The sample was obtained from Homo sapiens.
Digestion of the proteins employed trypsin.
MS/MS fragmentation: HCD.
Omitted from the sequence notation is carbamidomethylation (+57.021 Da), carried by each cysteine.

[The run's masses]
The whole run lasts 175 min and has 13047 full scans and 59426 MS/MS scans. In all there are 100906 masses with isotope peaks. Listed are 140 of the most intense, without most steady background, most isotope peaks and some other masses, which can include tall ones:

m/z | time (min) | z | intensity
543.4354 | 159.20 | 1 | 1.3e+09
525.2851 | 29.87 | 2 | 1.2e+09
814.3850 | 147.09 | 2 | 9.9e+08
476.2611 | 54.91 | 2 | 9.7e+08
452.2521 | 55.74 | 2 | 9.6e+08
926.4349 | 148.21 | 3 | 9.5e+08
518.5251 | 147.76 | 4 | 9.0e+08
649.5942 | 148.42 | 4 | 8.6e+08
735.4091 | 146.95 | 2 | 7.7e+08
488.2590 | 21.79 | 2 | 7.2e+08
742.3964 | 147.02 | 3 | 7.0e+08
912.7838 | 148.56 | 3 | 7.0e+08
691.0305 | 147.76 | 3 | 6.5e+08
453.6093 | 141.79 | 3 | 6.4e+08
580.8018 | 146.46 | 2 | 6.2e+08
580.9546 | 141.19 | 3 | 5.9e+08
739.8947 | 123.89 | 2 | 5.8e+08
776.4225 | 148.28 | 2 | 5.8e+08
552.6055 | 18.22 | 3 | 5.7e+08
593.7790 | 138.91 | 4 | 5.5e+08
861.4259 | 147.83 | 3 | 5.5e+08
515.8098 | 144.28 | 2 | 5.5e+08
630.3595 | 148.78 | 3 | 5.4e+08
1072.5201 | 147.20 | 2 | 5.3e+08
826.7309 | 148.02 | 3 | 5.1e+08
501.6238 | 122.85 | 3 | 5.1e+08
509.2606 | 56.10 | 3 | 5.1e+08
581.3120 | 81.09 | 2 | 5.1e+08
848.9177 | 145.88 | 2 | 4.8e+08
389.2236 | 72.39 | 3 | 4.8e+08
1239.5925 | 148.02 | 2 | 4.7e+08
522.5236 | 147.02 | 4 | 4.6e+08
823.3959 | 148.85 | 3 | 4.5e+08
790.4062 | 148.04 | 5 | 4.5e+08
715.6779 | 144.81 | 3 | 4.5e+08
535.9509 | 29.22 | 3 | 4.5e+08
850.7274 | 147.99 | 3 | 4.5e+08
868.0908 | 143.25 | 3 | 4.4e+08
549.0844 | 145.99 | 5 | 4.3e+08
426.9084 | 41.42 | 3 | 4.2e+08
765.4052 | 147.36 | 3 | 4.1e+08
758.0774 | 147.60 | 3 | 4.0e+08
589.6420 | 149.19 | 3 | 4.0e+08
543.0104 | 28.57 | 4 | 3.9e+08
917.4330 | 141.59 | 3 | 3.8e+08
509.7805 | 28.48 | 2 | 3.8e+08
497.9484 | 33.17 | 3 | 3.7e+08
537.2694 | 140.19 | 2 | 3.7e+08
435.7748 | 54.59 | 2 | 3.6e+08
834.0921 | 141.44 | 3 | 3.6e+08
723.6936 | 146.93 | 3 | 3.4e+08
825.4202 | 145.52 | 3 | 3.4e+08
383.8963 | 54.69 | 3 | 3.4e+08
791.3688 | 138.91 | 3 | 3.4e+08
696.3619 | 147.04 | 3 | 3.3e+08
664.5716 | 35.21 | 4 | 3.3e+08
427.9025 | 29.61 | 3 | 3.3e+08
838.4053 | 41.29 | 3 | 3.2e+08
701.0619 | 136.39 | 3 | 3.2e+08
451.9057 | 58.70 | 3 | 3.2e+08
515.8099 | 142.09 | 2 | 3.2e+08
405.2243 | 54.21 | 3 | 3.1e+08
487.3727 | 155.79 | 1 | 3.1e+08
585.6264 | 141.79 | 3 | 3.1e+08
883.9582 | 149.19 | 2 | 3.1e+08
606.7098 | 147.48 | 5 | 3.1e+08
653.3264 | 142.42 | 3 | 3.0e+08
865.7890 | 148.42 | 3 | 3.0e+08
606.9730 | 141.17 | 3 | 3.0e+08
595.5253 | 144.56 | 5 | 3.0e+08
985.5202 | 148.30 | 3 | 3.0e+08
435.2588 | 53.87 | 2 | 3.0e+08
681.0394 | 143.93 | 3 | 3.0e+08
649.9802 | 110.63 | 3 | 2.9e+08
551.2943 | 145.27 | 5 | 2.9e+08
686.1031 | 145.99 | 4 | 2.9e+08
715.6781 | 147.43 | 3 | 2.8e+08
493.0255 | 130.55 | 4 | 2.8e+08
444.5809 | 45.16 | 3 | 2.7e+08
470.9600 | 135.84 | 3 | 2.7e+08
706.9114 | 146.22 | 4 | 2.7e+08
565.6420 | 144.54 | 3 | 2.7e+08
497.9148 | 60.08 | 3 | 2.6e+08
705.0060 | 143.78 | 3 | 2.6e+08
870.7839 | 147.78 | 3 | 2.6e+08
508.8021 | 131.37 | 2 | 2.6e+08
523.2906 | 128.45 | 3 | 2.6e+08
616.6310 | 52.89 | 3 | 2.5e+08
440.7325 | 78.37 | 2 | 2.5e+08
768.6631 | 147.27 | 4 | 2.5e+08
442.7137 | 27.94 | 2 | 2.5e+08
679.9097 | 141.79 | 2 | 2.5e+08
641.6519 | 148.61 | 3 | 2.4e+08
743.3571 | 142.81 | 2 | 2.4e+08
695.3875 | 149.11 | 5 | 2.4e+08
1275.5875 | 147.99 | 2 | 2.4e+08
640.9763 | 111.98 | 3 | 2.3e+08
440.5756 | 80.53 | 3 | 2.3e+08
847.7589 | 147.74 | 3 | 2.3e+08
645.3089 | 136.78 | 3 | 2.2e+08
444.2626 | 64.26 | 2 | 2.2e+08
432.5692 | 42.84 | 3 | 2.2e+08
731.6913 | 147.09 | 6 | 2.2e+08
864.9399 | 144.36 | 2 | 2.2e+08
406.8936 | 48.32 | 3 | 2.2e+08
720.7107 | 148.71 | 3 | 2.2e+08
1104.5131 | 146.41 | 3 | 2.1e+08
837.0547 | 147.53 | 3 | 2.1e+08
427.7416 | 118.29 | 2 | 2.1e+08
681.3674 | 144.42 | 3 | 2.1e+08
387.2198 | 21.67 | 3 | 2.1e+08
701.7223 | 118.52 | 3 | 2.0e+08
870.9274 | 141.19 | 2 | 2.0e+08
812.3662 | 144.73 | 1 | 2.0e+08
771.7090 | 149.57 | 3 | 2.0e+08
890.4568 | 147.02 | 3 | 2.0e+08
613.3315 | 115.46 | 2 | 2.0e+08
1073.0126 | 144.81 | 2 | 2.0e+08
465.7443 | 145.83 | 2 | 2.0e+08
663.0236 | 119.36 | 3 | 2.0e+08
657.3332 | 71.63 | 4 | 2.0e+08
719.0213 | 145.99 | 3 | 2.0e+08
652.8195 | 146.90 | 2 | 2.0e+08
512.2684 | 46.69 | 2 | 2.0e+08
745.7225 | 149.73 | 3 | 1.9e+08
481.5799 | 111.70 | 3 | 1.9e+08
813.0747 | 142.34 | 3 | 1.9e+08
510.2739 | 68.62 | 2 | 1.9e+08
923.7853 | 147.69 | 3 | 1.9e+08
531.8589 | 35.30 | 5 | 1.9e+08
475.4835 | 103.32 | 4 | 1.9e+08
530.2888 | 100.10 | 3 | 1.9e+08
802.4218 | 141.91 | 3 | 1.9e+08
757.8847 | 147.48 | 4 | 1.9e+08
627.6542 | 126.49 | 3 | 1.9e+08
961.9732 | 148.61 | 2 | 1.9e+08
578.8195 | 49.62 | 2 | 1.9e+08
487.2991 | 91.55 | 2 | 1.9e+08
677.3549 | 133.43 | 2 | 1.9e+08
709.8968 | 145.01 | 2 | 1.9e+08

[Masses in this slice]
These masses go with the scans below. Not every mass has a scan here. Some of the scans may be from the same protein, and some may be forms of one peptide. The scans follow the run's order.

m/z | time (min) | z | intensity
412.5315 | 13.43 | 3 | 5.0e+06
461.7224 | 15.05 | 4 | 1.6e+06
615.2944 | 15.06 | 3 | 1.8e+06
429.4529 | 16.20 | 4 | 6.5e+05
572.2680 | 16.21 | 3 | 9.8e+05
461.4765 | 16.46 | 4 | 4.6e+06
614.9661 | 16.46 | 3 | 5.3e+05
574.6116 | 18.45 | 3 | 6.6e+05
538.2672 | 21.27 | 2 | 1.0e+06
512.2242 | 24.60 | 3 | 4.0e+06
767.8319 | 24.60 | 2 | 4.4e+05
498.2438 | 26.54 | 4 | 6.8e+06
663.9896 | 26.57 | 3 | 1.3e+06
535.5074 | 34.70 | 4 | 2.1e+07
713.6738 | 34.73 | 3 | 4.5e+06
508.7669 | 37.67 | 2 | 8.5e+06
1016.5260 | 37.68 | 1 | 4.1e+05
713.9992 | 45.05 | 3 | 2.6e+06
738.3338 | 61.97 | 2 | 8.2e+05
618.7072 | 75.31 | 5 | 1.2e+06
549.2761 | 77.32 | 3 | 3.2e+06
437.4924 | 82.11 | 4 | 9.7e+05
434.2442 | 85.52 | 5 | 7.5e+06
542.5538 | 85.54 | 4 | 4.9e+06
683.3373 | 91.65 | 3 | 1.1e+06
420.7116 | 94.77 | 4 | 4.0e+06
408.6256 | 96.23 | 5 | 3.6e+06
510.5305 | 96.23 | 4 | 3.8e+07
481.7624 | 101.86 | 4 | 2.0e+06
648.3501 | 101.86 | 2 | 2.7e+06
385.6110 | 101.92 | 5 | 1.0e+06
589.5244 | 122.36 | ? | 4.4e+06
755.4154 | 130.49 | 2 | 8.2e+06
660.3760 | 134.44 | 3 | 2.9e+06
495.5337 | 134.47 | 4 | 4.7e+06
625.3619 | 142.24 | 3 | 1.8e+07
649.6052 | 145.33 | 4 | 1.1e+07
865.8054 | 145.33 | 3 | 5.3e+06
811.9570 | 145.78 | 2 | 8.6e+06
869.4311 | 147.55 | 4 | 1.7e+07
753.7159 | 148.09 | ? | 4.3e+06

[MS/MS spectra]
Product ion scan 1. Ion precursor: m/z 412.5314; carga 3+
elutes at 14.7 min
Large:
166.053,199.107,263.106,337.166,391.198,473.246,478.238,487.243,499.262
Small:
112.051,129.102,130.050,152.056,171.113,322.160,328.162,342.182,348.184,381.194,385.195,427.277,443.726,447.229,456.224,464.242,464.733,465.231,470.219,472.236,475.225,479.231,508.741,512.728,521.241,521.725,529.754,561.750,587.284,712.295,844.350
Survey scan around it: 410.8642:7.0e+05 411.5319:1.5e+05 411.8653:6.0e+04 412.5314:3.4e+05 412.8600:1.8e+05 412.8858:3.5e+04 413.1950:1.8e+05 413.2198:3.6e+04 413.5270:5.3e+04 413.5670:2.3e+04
Proposed sequence: no reliable match

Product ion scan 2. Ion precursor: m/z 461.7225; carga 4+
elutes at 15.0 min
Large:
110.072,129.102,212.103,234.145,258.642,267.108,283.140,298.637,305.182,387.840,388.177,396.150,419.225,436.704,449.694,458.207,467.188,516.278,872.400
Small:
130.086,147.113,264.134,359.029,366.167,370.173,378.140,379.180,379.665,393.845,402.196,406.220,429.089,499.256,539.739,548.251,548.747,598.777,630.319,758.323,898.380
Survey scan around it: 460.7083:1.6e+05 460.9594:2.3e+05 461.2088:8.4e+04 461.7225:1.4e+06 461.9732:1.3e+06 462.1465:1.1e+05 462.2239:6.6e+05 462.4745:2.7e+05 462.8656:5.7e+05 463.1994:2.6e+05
Proposed sequence: HEEAPGHR(cit)PTTNPNASK
Chance of being right: 0.90
Source protein: Cysteine and glycine-rich protein 1 (CSRP1, P21291)
Fragment annotation: 516.278 [y5], 258.642 [y5++], 110.072 [immonium H], 467.188 [b4], 419.225 [y4], 267.108 [b2], 305.182 [y3], 458.207 [b8++], 449.694 [b8-NH3++], 396.150 [b3], 129.102 [y1-H2O], 212.103 [NP internal], 234.145 [y2], 283.140 [PNA internal], 548.747 [b10-NH3++], 402.196 [y4-NH3], 147.113 [y1], 379.665 [b7++], 548.251 [b10-H2O++], 898.380 [b8-NH3], 630.319 [y6], 598.777 [b11-H2O++], 378.140 [b3-H2O], 370.173 [PNAS internal], 758.323 [b7], 130.086 [y1-NH3]

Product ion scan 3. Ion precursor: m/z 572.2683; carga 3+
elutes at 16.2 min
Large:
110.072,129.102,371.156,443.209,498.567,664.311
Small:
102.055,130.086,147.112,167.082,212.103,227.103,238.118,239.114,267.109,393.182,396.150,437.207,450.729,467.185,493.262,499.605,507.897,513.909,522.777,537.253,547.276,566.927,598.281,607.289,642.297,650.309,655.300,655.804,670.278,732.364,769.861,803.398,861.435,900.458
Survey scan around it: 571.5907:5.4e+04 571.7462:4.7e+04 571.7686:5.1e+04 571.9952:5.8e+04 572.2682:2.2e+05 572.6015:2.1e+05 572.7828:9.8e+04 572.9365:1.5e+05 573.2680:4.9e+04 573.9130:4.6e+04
Relative to scan 2, the neutral mass is about 129.08 Da lighter. Shared peaks include scan 2's b2, b3 and b4.
Proposed sequence: HEEAPGHRPTTNPNAS
Chance of being right: 0.85
Source protein: Cysteine and glycine-rich protein 1 (CSRP1, P21291)
Fragment annotation: 664.311 [b12++], 110.072 [immonium H], 371.156 [y4-NH3], 267.109 [b2], 769.861 [b14++], 212.103 [NP internal], 102.055 [immonium E], 607.289 [b11++], 467.185 [b4], 655.804 [b12-NH3++], 598.281 [b11-H2O++], 655.300 [b12-H2O++], 396.150 [b3], 239.114 [a2]

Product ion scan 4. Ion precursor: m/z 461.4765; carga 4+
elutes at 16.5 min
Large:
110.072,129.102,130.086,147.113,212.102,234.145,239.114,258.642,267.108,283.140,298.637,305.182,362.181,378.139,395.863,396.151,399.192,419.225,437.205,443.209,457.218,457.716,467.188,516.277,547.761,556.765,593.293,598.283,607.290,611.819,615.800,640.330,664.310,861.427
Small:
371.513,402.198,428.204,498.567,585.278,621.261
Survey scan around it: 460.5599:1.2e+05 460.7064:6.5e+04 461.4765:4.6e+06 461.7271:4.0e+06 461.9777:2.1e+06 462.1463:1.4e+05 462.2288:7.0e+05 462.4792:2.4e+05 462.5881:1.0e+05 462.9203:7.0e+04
Relative to scan 2, this peptide measures about 0.98 Da lighter. Recurring here: that scan's b3, b4, y1, y2, y3, y4, y5 and y5++. Shifted by that mass, divided by the ion's charge: that scan's b8++ to 457.716.
Proposed sequence: HEEAPGHRPTTNPNASK
Chance of being right: 0.99
Source protein: Cysteine and glycine-rich protein 1 (CSRP1, P21291)
Fragment annotation: 664.310 [b12++], 110.072 [immonium H], 516.277 [y5], 258.642 [y5++], 467.188 [b4], 267.108 [b2], 129.102 [y1-H2O], 598.283 [b11-H2O++], 396.151 [b3], 419.225 [y4], 443.209 [b12+++], 305.182 [y3], 234.145 [y2], 147.113 [y1], 607.290 [b11++], 212.102 [NP internal], 378.139 [b3-H2O], 130.086 [y1-NH3], 640.330 [y12++], 556.765 [b10++], 457.716 [b8++], 457.218 [parent-NH3++++], 547.761 [b10-H2O++], 283.140 [PNA internal], 239.114 [a2], 611.819 [y11++], 371.513 [b10+++], 621.261 [b6], 402.198 [y4-NH3]

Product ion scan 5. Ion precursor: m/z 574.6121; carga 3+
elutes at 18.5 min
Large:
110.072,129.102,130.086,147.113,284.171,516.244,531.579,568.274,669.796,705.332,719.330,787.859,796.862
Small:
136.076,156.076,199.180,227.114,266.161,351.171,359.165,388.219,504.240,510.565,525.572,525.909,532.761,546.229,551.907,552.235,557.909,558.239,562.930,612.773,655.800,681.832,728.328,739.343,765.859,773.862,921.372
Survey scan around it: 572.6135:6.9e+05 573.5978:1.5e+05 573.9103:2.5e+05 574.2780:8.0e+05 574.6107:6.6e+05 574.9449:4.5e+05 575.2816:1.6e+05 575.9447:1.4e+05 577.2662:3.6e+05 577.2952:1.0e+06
Proposed sequence: SRDGERTVYCNVHK at M+1
Chance of being right: 0.99
Source protein: Transcription intermediary factor 1-beta (TRIM28, Q13263)
Fragment annotation: 110.072 [immonium H], 669.796 [b11++], 719.330 [b12++], 568.274 [parent-H2O+++], 787.859 [b13++], 129.102 [y1-H2O], 147.113 [y1], 130.086 [y1-NH3], 284.171 [y2], 266.161 [y2-H2O], 532.761 [b9++], 359.165 [b3], 612.773 [b10++], 136.076 [immonium Y], 681.832 [y11++], 227.114 [b2-NH3], 739.343 [y12++], 351.171 [b6++]

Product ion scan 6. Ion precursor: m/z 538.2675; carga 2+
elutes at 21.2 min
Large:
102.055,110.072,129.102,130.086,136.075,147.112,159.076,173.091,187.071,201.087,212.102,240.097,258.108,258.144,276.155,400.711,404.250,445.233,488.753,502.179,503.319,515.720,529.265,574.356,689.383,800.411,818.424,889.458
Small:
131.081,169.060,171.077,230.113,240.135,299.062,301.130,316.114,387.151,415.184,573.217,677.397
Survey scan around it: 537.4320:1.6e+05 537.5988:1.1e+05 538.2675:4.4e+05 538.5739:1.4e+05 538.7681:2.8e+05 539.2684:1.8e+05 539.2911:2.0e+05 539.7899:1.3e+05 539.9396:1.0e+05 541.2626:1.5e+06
Proposed sequence: (ac)-GSAEDAVKEK
Chance of being right: 0.99
Source protein: Small G protein signaling modulator 2 (SGSM2, O43147)
Fragment annotation: 129.102 [y1-H2O], 818.424 [y7], 240.097 [b3-H2O], 689.383 [y6], 187.071 [b2], 529.265 [parent-H2O++], 258.108 [b3], 404.250 [y3], 147.112 [y1], 574.356 [y5], 130.086 [y1-NH3], 159.076 [a2], 445.233 [y8++], 258.144 [y2-H2O], 889.458 [y8], 503.319 [y4], 173.091 [AE-CO internal], 400.711 [y7-H2O++], 800.411 [y7-H2O], 276.155 [y2], 488.753 [y9++], 102.055 [immonium E], 502.179 [b5], 201.087 [AE internal], 230.113 [a3], 573.217 [b6], 387.151 [b4], 169.060 [b2-H2O], 316.114 [AED internal], 415.184 [EDAV internal]

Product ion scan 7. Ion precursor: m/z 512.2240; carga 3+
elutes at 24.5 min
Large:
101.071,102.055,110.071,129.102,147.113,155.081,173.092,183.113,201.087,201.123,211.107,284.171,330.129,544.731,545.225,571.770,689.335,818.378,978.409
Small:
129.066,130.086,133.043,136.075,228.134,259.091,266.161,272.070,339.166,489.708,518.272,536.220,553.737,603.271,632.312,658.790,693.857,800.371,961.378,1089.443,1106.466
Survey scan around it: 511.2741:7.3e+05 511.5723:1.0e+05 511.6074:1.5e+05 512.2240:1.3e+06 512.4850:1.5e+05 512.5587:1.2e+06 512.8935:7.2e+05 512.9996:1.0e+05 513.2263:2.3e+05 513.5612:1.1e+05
Proposed sequence: AEEVQCEGNSFHK
Chance of being right: 0.99
Source protein: Cysteine and glycine-rich protein 1 (CSRP1, P21291)
Fragment annotation: 173.092 [a2], 201.087 [b2], 102.055 [immonium E], 545.225 [y9-NH3++], 978.409 [y8], 689.335 [y6], 544.731 [y9-H2O++], 129.102 [y1-H2O], 147.113 [y1], 818.378 [y7], 101.071 [immonium Q], 284.171 [y2], 330.129 [b3], 110.071 [immonium H], 228.134 [VQ internal], 489.708 [y8++], 130.086 [y1-NH3], 553.737 [y9++], 1089.443 [y9-NH3], 518.272 [y4], 266.161 [y2-H2O], 603.271 [y10++], 133.043 [immonium C(cam)], 259.091 [EE internal], 658.790 [y11-H2O++], 961.378 [y8-NH3], 1106.466 [y9], 632.312 [y5], 800.371 [y7-H2O]

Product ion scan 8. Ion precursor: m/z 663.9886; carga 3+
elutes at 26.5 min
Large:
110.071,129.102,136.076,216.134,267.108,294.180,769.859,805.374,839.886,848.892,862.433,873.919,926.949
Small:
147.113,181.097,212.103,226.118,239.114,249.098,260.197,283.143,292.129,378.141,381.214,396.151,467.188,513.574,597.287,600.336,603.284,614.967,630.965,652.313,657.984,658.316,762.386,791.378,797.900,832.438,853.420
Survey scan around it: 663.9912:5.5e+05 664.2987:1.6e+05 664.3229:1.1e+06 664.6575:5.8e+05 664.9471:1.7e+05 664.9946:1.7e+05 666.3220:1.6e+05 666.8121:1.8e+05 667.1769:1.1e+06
Relative to scan 4, this peptide measures about 147.07 Da heavier. The peaks in common include that scan's b2, b3 and b4. Shifted by that mass: scan 4's y1 to 294.180 (y2 here), y2 to 381.214 (y3 here).
Proposed sequence: HEEAPGHRPTTNPNASKF
Chance of being right: 0.90
Source protein: Cysteine and glycine-rich protein 1 (CSRP1, P21291)
Fragment annotation: 110.071 [immonium H], 267.108 [b2], 848.892 [b16++], 805.374 [b15++], 769.859 [b14++], 216.134 [SK internal], 862.433 [y16++], 926.949 [y17++], 294.180 [y2], 839.886 [b16-H2O++], 467.188 [b4], 658.316 [parent-NH3+++], 762.386 [y14++], 226.118 [APG internal], 797.900 [y15++], 381.214 [y3], 249.098 [b2-H2O], 239.114 [a2], 396.151 [b3], 657.984 [parent-H2O+++], 378.141 [b3-H2O], 853.420 [y16-H2O++], 212.103 [NP internal]

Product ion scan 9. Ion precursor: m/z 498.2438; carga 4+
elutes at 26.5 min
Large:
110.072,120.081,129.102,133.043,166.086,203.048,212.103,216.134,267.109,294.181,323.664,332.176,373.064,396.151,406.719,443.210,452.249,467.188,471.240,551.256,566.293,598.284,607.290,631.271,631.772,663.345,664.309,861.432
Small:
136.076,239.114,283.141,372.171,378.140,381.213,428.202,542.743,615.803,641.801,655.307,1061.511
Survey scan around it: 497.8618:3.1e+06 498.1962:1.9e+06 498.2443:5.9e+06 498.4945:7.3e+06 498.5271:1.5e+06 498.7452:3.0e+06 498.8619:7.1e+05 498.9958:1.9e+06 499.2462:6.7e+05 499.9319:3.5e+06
The same neutral mass as scan 8, in a different charge state and at about the same time. Recurring here: that scan's b2, b3, b4, y2 and y3.
Proposed sequence: HEEAPGHRPTTNPNASKF
Chance of being right: 0.99
Source protein: Cysteine and glycine-rich protein 1 (CSRP1, P21291)
Fragment annotation: 664.309 [b12++], 332.176 [y6++], 110.072 [immonium H], 120.081 [immonium F], 267.109 [b2], 467.188 [b4], 598.284 [b11-H2O++], 166.086 [y1], 566.293 [y5], 452.249 [y4], 663.345 [y6], 607.290 [b11++], 216.134 [SK internal], 212.103 [NP internal], 396.151 [b3], 443.210 [b12+++], 294.181 [y2], 323.664 [y6-NH3++], 378.140 [b3-H2O], 239.114 [a2], 655.307 [b12-H2O++], 283.141 [PNA internal], 381.213 [y3]

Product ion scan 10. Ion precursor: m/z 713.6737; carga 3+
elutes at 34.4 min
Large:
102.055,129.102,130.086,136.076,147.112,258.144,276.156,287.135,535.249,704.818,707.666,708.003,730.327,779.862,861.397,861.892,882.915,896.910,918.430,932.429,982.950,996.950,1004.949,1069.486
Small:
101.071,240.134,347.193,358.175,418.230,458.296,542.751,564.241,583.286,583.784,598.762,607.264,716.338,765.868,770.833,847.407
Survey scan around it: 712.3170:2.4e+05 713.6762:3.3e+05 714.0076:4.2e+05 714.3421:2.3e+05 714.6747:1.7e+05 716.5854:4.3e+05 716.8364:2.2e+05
Proposed sequence: IGGSERCPRCSQAVYAAEK
Chance of being right: 0.90
Source protein: Cysteine and glycine-rich protein 1 (CSRP1, P21291)
Fragment annotation: 996.950 [b18++], 932.429 [b17++], 147.112 [y1], 896.910 [b16++], 129.102 [y1-H2O], 779.862 [b14++], 861.892 [b15++ isotope], 258.144 [y2-H2O], 861.397 [b15++], 708.003 [parent-NH3+++], 130.086 [y1-NH3], 730.327 [b13++], 276.156 [y2], 136.076 [immonium Y], 707.666 [parent-H2O+++], 102.055 [immonium E], 287.135 [SQA internal], 1004.949 [y18-NH3++], 347.193 [y3], 101.071 [immonium Q], 418.230 [y4], 583.286 [b6-NH3]

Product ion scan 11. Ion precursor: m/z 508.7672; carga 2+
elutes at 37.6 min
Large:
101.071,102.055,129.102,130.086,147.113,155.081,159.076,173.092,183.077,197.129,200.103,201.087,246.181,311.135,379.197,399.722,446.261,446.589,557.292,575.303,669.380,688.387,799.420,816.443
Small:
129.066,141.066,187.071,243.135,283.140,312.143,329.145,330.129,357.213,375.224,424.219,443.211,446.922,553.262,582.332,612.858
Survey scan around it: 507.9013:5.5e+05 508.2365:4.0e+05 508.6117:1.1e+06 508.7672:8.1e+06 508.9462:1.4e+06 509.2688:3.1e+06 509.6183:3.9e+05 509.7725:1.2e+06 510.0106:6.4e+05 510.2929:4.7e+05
Proposed sequence: EAQLEAEVK
Chance of being right: 0.99
Source protein: Golgi-associated PDZ and coiled-coil motif-containing protein (GOPC, Q9HD26)
Fragment annotation: 311.135 [b3-H2O], 688.387 [y6], 575.303 [y5], 446.261 [y4], 246.181 [y2], 183.077 [b2-H2O], 101.071 [immonium Q], 147.113 [y1], 173.092 [a2], 399.722 [y7-H2O++], 129.102 [y1-H2O], 799.420 [y7-NH3], 200.103 [AQ internal], 130.086 [y1-NH3], 557.292 [y5-H2O], 201.087 [b2], 816.443 [y7], 102.055 [a1], 329.145 [b3], 357.213 [y3-H2O], 375.224 [y3], 424.219 [b4-H2O], 553.262 [b5-H2O], 330.129 [EAE internal], 443.211 [LEAE internal], 243.135 [LE internal]

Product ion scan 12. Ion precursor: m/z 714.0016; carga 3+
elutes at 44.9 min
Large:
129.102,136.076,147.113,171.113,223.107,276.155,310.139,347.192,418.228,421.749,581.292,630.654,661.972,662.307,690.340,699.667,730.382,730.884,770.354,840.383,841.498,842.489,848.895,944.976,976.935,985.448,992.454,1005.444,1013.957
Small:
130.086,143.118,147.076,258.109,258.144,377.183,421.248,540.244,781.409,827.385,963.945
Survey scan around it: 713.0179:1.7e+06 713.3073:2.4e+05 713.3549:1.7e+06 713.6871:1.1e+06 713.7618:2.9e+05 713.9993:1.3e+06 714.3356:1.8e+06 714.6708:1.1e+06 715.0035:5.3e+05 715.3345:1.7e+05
Against scan 10, this peptide measures about 0.98 Da heavier. Shared peaks include scan 10's y1, y2, y3 and y4.
Proposed sequence: IGGSER(cit)CPRCSQAVYAAEK
Chance of being right: 0.90
Source protein: Cysteine and glycine-rich protein 1 (CSRP1, P21291)
Fragment annotation: 1013.957 [y18++], 770.354 [y13++], 1005.444 [y18-NH3++], 690.340 [y12++], 171.113 [b2], 136.076 [immonium Y], 147.113 [y1], 581.292 [y5], 129.102 [y1-H2O], 985.448 [y17++], 976.935 [y17-NH3++], 276.155 [y2], 418.228 [y4], 347.192 [y3], 848.895 [y14++], 130.086 [y1-NH3], 143.118 [a2], 258.144 [y2-H2O]

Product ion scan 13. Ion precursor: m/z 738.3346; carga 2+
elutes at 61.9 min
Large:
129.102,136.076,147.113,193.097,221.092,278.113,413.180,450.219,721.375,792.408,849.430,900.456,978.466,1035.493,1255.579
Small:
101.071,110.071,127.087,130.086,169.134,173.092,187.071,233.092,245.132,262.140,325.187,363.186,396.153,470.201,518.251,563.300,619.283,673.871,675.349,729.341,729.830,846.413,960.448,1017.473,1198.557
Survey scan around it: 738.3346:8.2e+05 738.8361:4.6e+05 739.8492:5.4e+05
Proposed sequence: GYGYGQ(deam)GAGTLSTDK
Chance of being right: 0.99
Source protein: Cysteine and glycine-rich protein 1 (CSRP1, P21291)
Fragment annotation: 1035.493 [y11], 193.097 [a2], 136.076 [immonium Y], 278.113 [b3], 221.092 [b2], 721.375 [y7], 450.219 [y4], 792.408 [y8], 129.102 [y1-H2O], 849.430 [y9], 1255.579 [y13], 978.466 [y10], 147.113 [y1], 563.300 [y5], 262.140 [y2], 518.251 [y11++], 187.071 [GQ(deam) internal], 130.086 [y1-NH3], 363.186 [y3], 1198.557 [y12], 619.283 [y13-H2O++]

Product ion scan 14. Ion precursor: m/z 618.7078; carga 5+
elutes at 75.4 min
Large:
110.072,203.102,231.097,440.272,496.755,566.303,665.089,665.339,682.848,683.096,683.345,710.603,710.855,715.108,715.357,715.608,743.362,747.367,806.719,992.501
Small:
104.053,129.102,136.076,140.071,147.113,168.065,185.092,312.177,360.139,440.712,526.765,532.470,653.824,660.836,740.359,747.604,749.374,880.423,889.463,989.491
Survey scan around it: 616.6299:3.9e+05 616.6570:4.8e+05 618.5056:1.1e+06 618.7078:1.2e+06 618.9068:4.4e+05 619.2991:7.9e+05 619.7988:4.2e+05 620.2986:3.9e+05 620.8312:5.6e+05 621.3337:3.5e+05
Proposed sequence: no confident match

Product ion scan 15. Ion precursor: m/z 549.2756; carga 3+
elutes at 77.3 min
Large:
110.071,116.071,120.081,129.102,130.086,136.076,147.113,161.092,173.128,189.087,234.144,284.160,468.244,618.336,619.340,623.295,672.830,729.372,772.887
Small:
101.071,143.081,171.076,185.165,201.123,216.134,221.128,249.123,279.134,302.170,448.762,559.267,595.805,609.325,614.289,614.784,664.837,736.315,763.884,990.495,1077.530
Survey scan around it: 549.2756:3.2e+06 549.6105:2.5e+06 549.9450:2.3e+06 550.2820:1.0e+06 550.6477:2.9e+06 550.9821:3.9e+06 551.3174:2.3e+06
Proposed sequence: TSLVQRYSQDSFSK
Chance of being right: 0.99
Source protein: Ras-related protein Rab-7L1 (RAB29, O14966)
Fragment annotation: 672.830 [y11++], 729.372 [y12++], 623.295 [y10++], 161.092 [a2], 772.887 [y13++], 189.087 [b2], 120.081 [immonium F], 129.102 [y1-H2O], 147.113 [y1], 234.144 [y2], 468.244 [y4], 284.160 [b3-H2O], 173.128 [SL-CO internal], 130.086 [y1-NH3], 136.076 [immonium Y], 614.784 [y10-NH3++], 171.076 [b2-H2O], 201.123 [SL internal], 763.884 [y13-H2O++], 101.071 [immonium Q], 614.289 [y10-H2O++], 302.170 [b3], 216.134 [y2-H2O], 559.267 [y9++]

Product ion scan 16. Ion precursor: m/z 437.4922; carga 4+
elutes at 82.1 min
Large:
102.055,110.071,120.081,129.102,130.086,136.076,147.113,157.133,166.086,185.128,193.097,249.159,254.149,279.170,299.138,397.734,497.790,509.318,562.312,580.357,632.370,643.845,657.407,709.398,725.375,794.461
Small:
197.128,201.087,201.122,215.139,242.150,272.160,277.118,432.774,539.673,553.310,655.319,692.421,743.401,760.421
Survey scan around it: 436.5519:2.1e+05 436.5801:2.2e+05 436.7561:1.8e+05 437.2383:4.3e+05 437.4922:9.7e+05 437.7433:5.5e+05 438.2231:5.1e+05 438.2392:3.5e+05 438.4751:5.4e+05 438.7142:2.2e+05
Proposed sequence: ALLYYESIHGRPVTK
Chance of being right: 0.99
Source protein: Protein FAM13A (FAM13A, O94988)
Fragment annotation: 136.076 [immonium Y], 157.133 [a2], 129.102 [y1-H2O], 643.845 [y11++], 110.071 [immonium H], 147.113 [y1], 562.312 [y10++], 185.128 [b2], 130.086 [y1-NH3], 497.790 [y9++], 794.461 [y7], 397.734 [y7++], 657.407 [y6], 725.375 [y12++], 102.055 [immonium E], 201.122 [SI internal], 553.310 [y10-H2O++], 197.128 [PV internal]

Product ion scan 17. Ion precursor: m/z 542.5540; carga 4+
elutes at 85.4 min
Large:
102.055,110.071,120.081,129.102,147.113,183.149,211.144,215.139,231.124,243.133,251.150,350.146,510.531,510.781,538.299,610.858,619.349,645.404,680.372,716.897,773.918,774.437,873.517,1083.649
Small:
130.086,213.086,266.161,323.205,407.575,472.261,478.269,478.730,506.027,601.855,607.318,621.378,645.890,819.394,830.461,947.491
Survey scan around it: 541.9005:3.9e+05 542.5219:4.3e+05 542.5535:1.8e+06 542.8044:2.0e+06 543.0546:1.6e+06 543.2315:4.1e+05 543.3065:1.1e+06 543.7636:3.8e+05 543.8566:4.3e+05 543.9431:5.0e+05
Proposed sequence: KHLEINPDHPIVETLRQK
Chance of being right: 0.99
Source protein: Heat shock protein HSP 90-beta (HSP90AB1, P08238)
Fragment annotation: 110.071 [immonium H], 129.102 [y1-H2O], 716.897 [y12++], 610.858 [y10++], 873.517 [y7], 243.133 [LE internal], 510.531 [y17++++], 1083.649 [y9], 510.781 [y17++++ isotope], 215.139 [TL internal], 183.149 [PI-CO internal], 645.404 [y5], 251.150 [HL internal], 680.372 [y17+++], 102.055 [immonium E], 773.918 [y13++], 211.144 [PI internal], 538.299 [parent-NH3++++], 147.113 [y1], 350.146 [PDH internal], 478.269 [y12+++], 830.461 [y14++], 947.491 [b8], 601.855 [y10-H2O++], 323.205 [y5++], 266.161 [b2], 407.575 [y10+++], 213.086 [PD internal], 130.086 [y1-NH3]

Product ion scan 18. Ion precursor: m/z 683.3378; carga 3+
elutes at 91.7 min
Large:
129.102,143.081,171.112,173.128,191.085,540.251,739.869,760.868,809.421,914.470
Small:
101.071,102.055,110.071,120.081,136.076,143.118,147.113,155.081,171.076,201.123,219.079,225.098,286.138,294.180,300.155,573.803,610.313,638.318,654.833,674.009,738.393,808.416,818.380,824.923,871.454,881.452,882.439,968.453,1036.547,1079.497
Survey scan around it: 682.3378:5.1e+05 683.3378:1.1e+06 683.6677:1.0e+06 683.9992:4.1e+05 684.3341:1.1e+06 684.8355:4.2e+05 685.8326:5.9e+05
Proposed sequence: LGEIDPDQADITYEGRQK
Chance of being right: 0.90
Source protein: Golgi-associated PDZ and coiled-coil motif-containing protein (GOPC, Q9HD26)
Fragment annotation: 760.868 [y13++], 171.112 [b2], 129.102 [y1-H2O], 101.071 [immonium Q], 136.076 [immonium Y], 818.380 [y14++], 147.113 [y1], 300.155 [b3], 881.452 [y7], 654.833 [y11++], 143.118 [a2], 102.055 [immonium E]

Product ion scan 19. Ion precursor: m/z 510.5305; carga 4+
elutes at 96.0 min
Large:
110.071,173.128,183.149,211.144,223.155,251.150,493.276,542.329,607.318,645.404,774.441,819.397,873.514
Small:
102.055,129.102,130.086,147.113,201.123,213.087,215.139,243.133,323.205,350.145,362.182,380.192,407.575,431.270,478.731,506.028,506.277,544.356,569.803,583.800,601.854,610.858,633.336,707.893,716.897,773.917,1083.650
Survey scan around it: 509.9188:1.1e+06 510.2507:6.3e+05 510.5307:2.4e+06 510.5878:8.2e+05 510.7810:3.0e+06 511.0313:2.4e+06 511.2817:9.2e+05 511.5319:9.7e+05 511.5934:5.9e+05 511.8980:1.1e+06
Relative to scan 17, this peptide measures about 128.09 Da lighter. The peaks in common include scan 17's y5, y5++, y7, y9, y10++, y10+++, y12++ and y13++. Shifted by that mass: scan 17's b8 to 819.397 (b7 here).
Proposed sequence: HLEINPDHPIVETLRQK
Chance of being right: 0.99
Source protein: Heat shock protein HSP 90-beta (HSP90AB1, P08238)
Fragment annotation: 110.071 [immonium H], 542.329 [y9++], 251.150 [b2], 183.149 [PI-CO internal], 223.155 [a2], 607.318 [b5], 819.397 [b7], 873.514 [y7], 774.441 [y6], 493.276 [b4], 645.404 [y5], 211.144 [PI internal], 129.102 [y1-H2O], 380.192 [b3], 215.139 [TL internal], 716.897 [y12++], 478.731 [b8++], 610.858 [y10++], 362.182 [b3-H2O], 1083.650 [y9], 506.277 [parent-NH3++++], 147.113 [y1], 583.800 [b10++], 243.133 [LE internal], 130.086 [y1-NH3], 102.055 [immonium E], 601.854 [y10-H2O++], 350.145 [PDH internal], 544.356 [y4], 323.205 [y5++], 506.028 [parent-H2O++++], 431.270 [y3], 407.575 [y10+++], 213.087 [PD internal], 773.917 [y13++], 633.336 [b11++], 707.893 [y12-H2O++]

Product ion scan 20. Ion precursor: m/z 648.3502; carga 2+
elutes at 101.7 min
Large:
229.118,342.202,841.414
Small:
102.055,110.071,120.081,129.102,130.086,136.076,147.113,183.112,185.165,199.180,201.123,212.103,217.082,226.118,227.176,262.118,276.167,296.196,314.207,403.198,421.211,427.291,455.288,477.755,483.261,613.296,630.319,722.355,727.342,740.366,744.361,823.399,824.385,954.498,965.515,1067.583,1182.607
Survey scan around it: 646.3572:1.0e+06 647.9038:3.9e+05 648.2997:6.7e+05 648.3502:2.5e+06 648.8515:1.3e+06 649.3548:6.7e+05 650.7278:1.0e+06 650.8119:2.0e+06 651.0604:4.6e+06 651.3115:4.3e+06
Proposed sequence: IDIIPNPQERT
Chance of being right: 0.99
Source protein: Heat shock protein HSP 90-beta (HSP90AB1, P08238) (or a close relative)
Fragment annotation: 841.414 [y7], 342.202 [b3], 229.118 [b2], 630.319 [y5], 421.211 [y7++], 954.498 [y8], 212.103 [PN internal], 314.207 [a3], 199.180 [II-CO internal], 201.123 [a2], 427.291 [a4], 1067.583 [y9], 824.385 [y7-NH3], 744.361 [y6], 722.355 [PNPQER internal], 477.755 [y8++], 276.167 [y2], 1182.607 [y10], 613.296 [y5-NH3], 455.288 [b4], 227.176 [II internal], 102.055 [y1-H2O], 727.342 [y6-NH3], 823.399 [y7-H2O], 226.118 [PQ internal]

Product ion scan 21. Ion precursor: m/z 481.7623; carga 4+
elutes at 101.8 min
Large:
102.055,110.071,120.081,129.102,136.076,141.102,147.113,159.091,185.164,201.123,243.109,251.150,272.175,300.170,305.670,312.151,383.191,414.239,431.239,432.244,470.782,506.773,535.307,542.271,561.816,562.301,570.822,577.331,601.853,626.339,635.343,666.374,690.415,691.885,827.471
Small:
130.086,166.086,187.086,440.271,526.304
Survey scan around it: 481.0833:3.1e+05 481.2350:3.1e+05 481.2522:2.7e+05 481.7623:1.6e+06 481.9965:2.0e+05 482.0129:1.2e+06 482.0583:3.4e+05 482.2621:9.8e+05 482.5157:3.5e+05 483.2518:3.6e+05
Proposed sequence: LWNQLEAEIHLHRHK
Chance of being right: 0.99
Source protein: Golgi-associated PDZ and coiled-coil motif-containing protein (GOPC, Q9HD26)
Fragment annotation: 570.822 [y9++], 635.343 [y10++], 626.339 [y10-H2O++], 300.170 [b2], 110.071 [immonium H], 542.271 [b4], 102.055 [immonium E], 577.331 [y4], 129.102 [y1-H2O], 272.175 [a2], 690.415 [y5], 470.782 [y7++], 159.091 [immonium W], 243.109 [NQ internal], 827.471 [y6], 414.239 [y6++], 147.113 [y1], 561.816 [y9-H2O++], 535.307 [y8++], 691.885 [y11++], 251.150 [IH internal], 440.271 [y3], 130.086 [y1-NH3]

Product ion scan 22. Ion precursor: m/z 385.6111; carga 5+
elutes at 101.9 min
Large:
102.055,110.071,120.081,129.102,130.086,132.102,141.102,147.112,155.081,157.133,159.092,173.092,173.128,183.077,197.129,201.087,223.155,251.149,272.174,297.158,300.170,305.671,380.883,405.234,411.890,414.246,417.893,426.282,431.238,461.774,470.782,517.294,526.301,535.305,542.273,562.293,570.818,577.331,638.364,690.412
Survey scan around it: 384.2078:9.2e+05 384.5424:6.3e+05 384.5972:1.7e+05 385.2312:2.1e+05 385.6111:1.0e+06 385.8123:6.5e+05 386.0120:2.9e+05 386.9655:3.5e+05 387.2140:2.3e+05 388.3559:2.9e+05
Same neutral mass as scan 21, at another charge and at about the same time. The peaks in common include that scan's b4, y1, y4, y5, y6++, y7++, y8++ and y9++.
Proposed sequence: LWNQLEAEIHLHRHK
Chance of being right: 0.99
Source protein: Golgi-associated PDZ and coiled-coil motif-containing protein (GOPC, Q9HD26)
Fragment annotation: 300.170 [b2], 110.071 [immonium H], 414.246 [y6++], 102.055 [immonium E], 129.102 [y1-H2O], 470.782 [y7++], 577.331 [y4], 535.305 [y8++], 147.112 [y1], 526.301 [y8-H2O++], 272.174 [a2], 570.818 [y9++], 690.412 [y5], 130.086 [y1-NH3], 542.273 [b4], 251.149 [IH internal], 183.077 [EA-H2O internal], 201.087 [EA internal], 159.092 [immonium W], 380.883 [y9+++], 173.092 [EA-CO internal], 223.155 [IH-CO internal]

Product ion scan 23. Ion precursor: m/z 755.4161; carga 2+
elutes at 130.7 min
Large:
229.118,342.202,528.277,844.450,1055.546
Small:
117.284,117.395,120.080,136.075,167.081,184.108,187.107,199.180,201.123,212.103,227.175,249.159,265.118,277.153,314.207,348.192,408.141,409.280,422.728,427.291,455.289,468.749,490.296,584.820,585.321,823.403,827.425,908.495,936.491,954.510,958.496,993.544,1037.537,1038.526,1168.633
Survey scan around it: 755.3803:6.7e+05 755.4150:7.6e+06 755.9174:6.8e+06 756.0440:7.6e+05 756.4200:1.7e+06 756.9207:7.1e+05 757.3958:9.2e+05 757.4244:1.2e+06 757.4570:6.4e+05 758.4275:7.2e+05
Relative to scan 20, the neutral mass is about 214.13 Da heavier. Recurring here: that scan's b2, b3 and b4. Shifted by that mass, divided by the ion's charge: that scan's y2 to 490.296 (y4 here), y5 to 844.450 (y7 here), y6 to 958.496 (y8 here), y7 to 1055.546 (y9 here), y7++ to 528.277 (y9++ here).
Proposed sequence: IDIIPNPQERTLT
Chance of being right: 0.99
Source protein: Heat shock protein HSP 90-beta (HSP90AB1, P08238)
Fragment annotation: 1055.546 [y9], 342.202 [b3], 844.450 [y7], 229.118 [b2], 528.277 [y9++], 212.103 [PN internal], 314.207 [a3], 422.728 [y7++], 427.291 [a4], 199.180 [II-CO internal], 1168.633 [y10], 958.496 [y8], 585.321 [y10++ isotope], 490.296 [y4], 201.123 [a2], 455.289 [b4], 184.108 [PN-CO internal], 584.820 [y10++], 1038.526 [y9-NH3], 227.175 [II internal], 1037.537 [y9-H2O], 827.425 [y7-NH3]

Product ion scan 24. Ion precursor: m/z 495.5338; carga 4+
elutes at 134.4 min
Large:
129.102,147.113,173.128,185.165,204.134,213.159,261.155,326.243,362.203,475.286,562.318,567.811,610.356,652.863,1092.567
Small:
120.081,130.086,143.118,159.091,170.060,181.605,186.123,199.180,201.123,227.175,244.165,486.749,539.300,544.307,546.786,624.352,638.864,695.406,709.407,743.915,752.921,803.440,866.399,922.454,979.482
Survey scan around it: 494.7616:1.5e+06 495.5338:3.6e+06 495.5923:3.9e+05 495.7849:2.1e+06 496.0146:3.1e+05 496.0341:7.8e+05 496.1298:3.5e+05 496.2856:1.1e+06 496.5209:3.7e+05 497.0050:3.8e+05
Proposed sequence: VLLLKEDHEGLGISITGGK
Chance of being right: 0.99
Source protein: Golgi-associated PDZ and coiled-coil motif-containing protein (GOPC, Q9HD26)
Fragment annotation: 362.203 [y4], 213.159 [b2], 185.165 [a2], 261.155 [y3], 562.318 [y6], 652.863 [b12++], 173.128 [IS-CO internal], 129.102 [y1-H2O], 326.243 [b3], 475.286 [y5], 204.134 [y2], 147.113 [y1], 567.811 [b10++], 743.915 [b14-H2O++], 201.123 [IS internal], 199.180 [LL-CO internal], 624.352 [b11++], 130.086 [y1-NH3], 539.300 [b9++], 752.921 [b14++], 186.123 [y2-H2O], 181.605 [y4++], 227.175 [LL internal], 544.307 [y6-H2O], 709.407 [b13++]

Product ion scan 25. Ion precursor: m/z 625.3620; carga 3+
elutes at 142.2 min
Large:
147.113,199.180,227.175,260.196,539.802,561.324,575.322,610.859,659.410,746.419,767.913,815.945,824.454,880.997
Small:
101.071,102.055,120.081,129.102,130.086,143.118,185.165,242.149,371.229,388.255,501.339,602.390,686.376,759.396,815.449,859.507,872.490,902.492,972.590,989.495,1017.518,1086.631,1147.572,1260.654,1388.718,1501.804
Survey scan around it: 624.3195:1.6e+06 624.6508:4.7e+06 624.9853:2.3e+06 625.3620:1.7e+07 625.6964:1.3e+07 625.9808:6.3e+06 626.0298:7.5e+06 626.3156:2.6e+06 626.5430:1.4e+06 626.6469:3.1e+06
Proposed sequence: LLLYRVVDNEGTLQLK
Chance of being right: 0.99
Source protein: WD repeat-containing protein 13 (WDR13, Q9H1Z4)
Fragment annotation: 824.454 [y14++], 199.180 [a2], 227.175 [b2], 659.410 [y6], 767.913 [y13++], 880.997 [y15++], 815.945 [y14-NH3++], 147.113 [y1], 260.196 [y2], 129.102 [y1-H2O], 902.492 [y8], 815.449 [y14-H2O++], 130.086 [y1-NH3], 371.229 [y3-NH3], 388.255 [y3], 972.590 [b8], 242.149 [LQ internal], 1017.518 [y9], 501.339 [y4], 872.490 [y15-NH3++], 759.396 [y13-NH3++], 101.071 [immonium Q], 1086.631 [b9], 686.376 [y12++], 102.055 [immonium E], 602.390 [y5]

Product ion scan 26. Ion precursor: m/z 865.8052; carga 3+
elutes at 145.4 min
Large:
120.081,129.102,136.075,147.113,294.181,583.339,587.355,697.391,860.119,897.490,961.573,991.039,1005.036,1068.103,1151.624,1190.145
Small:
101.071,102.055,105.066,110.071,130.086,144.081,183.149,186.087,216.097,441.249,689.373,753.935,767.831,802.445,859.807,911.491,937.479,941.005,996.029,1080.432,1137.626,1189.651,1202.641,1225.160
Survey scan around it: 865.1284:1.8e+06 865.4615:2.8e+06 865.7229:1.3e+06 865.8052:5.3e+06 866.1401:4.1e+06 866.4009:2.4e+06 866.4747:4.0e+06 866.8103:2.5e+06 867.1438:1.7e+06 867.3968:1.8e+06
Proposed sequence: VPRVSLERLDLDLTADSQPPVFK
Chance of being right: 0.90
Source protein: Transcription intermediary factor 1-beta (TRIM28, Q13263)
Fragment annotation: 1005.036 [b18++], 587.355 [y5], 897.490 [b16++], 697.391 [b12++], 294.181 [y2], 583.339 [b10++], 129.102 [y1-H2O], 147.113 [y1], 1151.624 [b21++], 120.081 [immonium F], 130.086 [y1-NH3], 859.807 [parent-H2O+++], 216.097 [SQ internal], 941.005 [b17++], 802.445 [y7], 996.029 [b18-H2O++], 101.071 [immonium Q], 1202.641 [y11], 1225.160 [b22++], 753.935 [b13++], 441.249 [PPVF internal], 102.055 [immonium E]

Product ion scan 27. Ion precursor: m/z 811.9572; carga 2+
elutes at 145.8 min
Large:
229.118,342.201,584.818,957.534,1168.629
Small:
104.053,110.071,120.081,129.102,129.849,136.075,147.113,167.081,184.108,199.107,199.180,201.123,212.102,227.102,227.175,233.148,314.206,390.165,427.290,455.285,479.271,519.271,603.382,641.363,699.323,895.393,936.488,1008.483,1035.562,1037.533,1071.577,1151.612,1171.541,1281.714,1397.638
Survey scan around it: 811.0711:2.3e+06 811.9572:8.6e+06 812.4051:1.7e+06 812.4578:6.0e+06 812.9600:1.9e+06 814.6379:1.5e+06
Against scan 23, this peptide measures about 113.08 Da heavier. The peaks in common include that scan's b2, b3 and b4. Shifted by that mass, divided by the ion's charge: that scan's y4 to 603.382 (y5 here), y7 to 957.534 (y8 here), y7++ to 479.271 (y8++ here), y8 to 1071.577 (y9 here), y9 to 1168.629 (y10 here).
Proposed sequence: IDIIPNPQERTLTL
Chance of being right: 0.99
Source protein: Heat shock protein HSP 90-beta (HSP90AB1, P08238)
Fragment annotation: 1168.629 [y10], 342.201 [b3], 957.534 [y8], 584.818 [y10++], 229.118 [b2], 212.102 [PN internal], 199.180 [II-CO internal], 479.271 [y8++], 314.206 [a3], 427.290 [a4], 1071.577 [y9], 455.285 [b4], 233.148 [y2], 641.363 [y11++], 1281.714 [y11], 184.108 [PN-CO internal], 201.123 [a2], 603.382 [y5], 227.175 [II internal], 1151.612 [y10-NH3]

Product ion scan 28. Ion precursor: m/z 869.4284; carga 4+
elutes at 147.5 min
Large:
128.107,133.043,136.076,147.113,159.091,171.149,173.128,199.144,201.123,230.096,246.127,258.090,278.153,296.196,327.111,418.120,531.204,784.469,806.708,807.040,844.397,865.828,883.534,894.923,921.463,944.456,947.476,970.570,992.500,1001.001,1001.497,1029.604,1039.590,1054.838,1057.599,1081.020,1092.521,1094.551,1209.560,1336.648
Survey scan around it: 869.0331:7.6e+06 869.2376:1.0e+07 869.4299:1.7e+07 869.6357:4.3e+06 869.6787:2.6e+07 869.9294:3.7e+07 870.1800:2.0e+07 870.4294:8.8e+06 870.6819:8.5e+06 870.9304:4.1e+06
Proposed sequence: VTISNRLVSSPCCIVTSTYGWTANMERIMK
Chance of being right: 0.99
Source protein: Heat shock protein HSP 90-beta (HSP90AB1, P08238)
Fragment annotation: 1057.599 [b10], 944.456 [y16++], 894.923 [y15++], 807.040 [y20+++ isotope], 883.534 [b8], 201.123 [b2], 173.128 [a2], 1336.648 [y11], 1001.497 [y17++ isotope], 806.708 [y20+++], 1081.020 [y18++], 258.090 [PC internal], 844.397 [y14++], 970.570 [b9], 992.500 [y8], 418.120 [PCC internal], 921.463 [y7], 133.043 [immonium C(cam)], 784.469 [b7], 1001.001 [y17++], 1209.560 [y20++], 147.113 [y1], 1029.604 [a10], 136.076 [immonium Y], 159.091 [immonium W], 230.096 [PC-CO internal], 531.204 [PCCI internal], 1039.590 [b10-H2O], 296.196 [b3-H2O], 278.153 [y2]

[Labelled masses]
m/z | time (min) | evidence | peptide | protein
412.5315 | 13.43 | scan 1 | not assigned | -
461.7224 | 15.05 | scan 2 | HEEAPGHR(cit)PTTNPNASK | CSRP1
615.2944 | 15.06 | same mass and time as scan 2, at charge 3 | HEEAPGHR(cit)PTTNPNASK | CSRP1
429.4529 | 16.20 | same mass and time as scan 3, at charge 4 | HEEAPGHRPTTNPNAS | CSRP1
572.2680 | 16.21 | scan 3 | HEEAPGHRPTTNPNAS | CSRP1
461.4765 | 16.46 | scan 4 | HEEAPGHRPTTNPNASK | CSRP1
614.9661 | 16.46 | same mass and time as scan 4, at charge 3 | HEEAPGHRPTTNPNASK | CSRP1
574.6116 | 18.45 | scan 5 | SRDGERTVYCNVHK at M+1 | TRIM28
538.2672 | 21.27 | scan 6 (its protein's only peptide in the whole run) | (ac)-GSAEDAVKEK | SGSM2 (rests on one peptide)
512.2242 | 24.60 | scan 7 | AEEVQCEGNSFHK | CSRP1
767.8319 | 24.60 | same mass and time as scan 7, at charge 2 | AEEVQCEGNSFHK | CSRP1
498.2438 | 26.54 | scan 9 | HEEAPGHRPTTNPNASKF | CSRP1
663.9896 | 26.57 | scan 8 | HEEAPGHRPTTNPNASKF | CSRP1
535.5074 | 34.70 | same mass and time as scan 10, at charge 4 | IGGSERCPRCSQAVYAAEK | CSRP1
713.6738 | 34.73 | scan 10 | IGGSERCPRCSQAVYAAEK | CSRP1
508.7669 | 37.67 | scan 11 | EAQLEAEVK | GOPC
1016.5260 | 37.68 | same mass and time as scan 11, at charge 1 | EAQLEAEVK | GOPC
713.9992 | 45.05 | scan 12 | IGGSER(cit)CPRCSQAVYAAEK | CSRP1
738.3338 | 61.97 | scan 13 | GYGYGQ(deam)GAGTLSTDK | CSRP1
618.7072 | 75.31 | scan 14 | not assigned | -
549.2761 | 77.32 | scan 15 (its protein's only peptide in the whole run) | TSLVQRYSQDSFSK | RAB29 (rests on one peptide)
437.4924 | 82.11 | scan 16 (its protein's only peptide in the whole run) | ALLYYESIHGRPVTK | FAM13A (rests on one peptide)
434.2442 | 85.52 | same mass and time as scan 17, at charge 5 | KHLEINPDHPIVETLRQK | HSP90AB1
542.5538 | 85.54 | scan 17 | KHLEINPDHPIVETLRQK | HSP90AB1
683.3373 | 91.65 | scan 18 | LGEIDPDQADITYEGRQK | GOPC
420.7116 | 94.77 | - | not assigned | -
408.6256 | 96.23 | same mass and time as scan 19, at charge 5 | HLEINPDHPIVETLRQK | HSP90AB1
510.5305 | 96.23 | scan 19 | HLEINPDHPIVETLRQK | HSP90AB1
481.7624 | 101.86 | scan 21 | LWNQLEAEIHLHRHK | GOPC
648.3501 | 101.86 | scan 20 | IDIIPNPQERT | HSP90AB1 (or a close relative)
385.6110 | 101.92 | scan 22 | LWNQLEAEIHLHRHK | GOPC
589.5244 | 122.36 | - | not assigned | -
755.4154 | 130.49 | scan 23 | IDIIPNPQERTLT | HSP90AB1
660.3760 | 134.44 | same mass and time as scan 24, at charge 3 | VLLLKEDHEGLGISITGGK | GOPC
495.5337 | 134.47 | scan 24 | VLLLKEDHEGLGISITGGK | GOPC
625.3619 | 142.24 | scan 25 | LLLYRVVDNEGTLQLK | WDR13
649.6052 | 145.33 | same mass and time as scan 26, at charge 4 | VPRVSLERLDLDLTADSQPPVFK | TRIM28
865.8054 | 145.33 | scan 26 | VPRVSLERLDLDLTADSQPPVFK | TRIM28
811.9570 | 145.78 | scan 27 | IDIIPNPQERTLTL | HSP90AB1
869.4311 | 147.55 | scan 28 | VTISNRLVSSPCCIVTSTYGWTANMERIMK | HSP90AB1
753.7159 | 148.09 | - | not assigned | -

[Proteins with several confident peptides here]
- Scans 2, 3, 4, 7, 8, 9, 10, 12 and 13: 6 peptides of Cysteine and glycine-rich protein 1 (CSRP1, P21291). These scans cover residues 20-32, 70-84, 92-109 and 113-131 of its 193 residues.
- Scans 5 and 26: 2 peptides of Transcription intermediary factor 1-beta (TRIM28, Q13263). These scans cover residues 200-213 and 485-507 of its 835 residues.
- Scans 11, 18, 21, 22 and 24: 4 peptides of Golgi-associated PDZ and coiled-coil motif-containing protein (GOPC, Q9HD26). These scans cover residues 52-69, 172-180, 236-250 and 289-307 of its 462 residues.
- Scans 17, 19, 20, 23, 27 and 28: 6 peptides of Heat shock protein HSP 90-beta (HSP90AB1, P08238). These scans cover residues 73-86, 578-607 and 624-641 of its 724 residues. 1 of the peptides could also come from a close relative.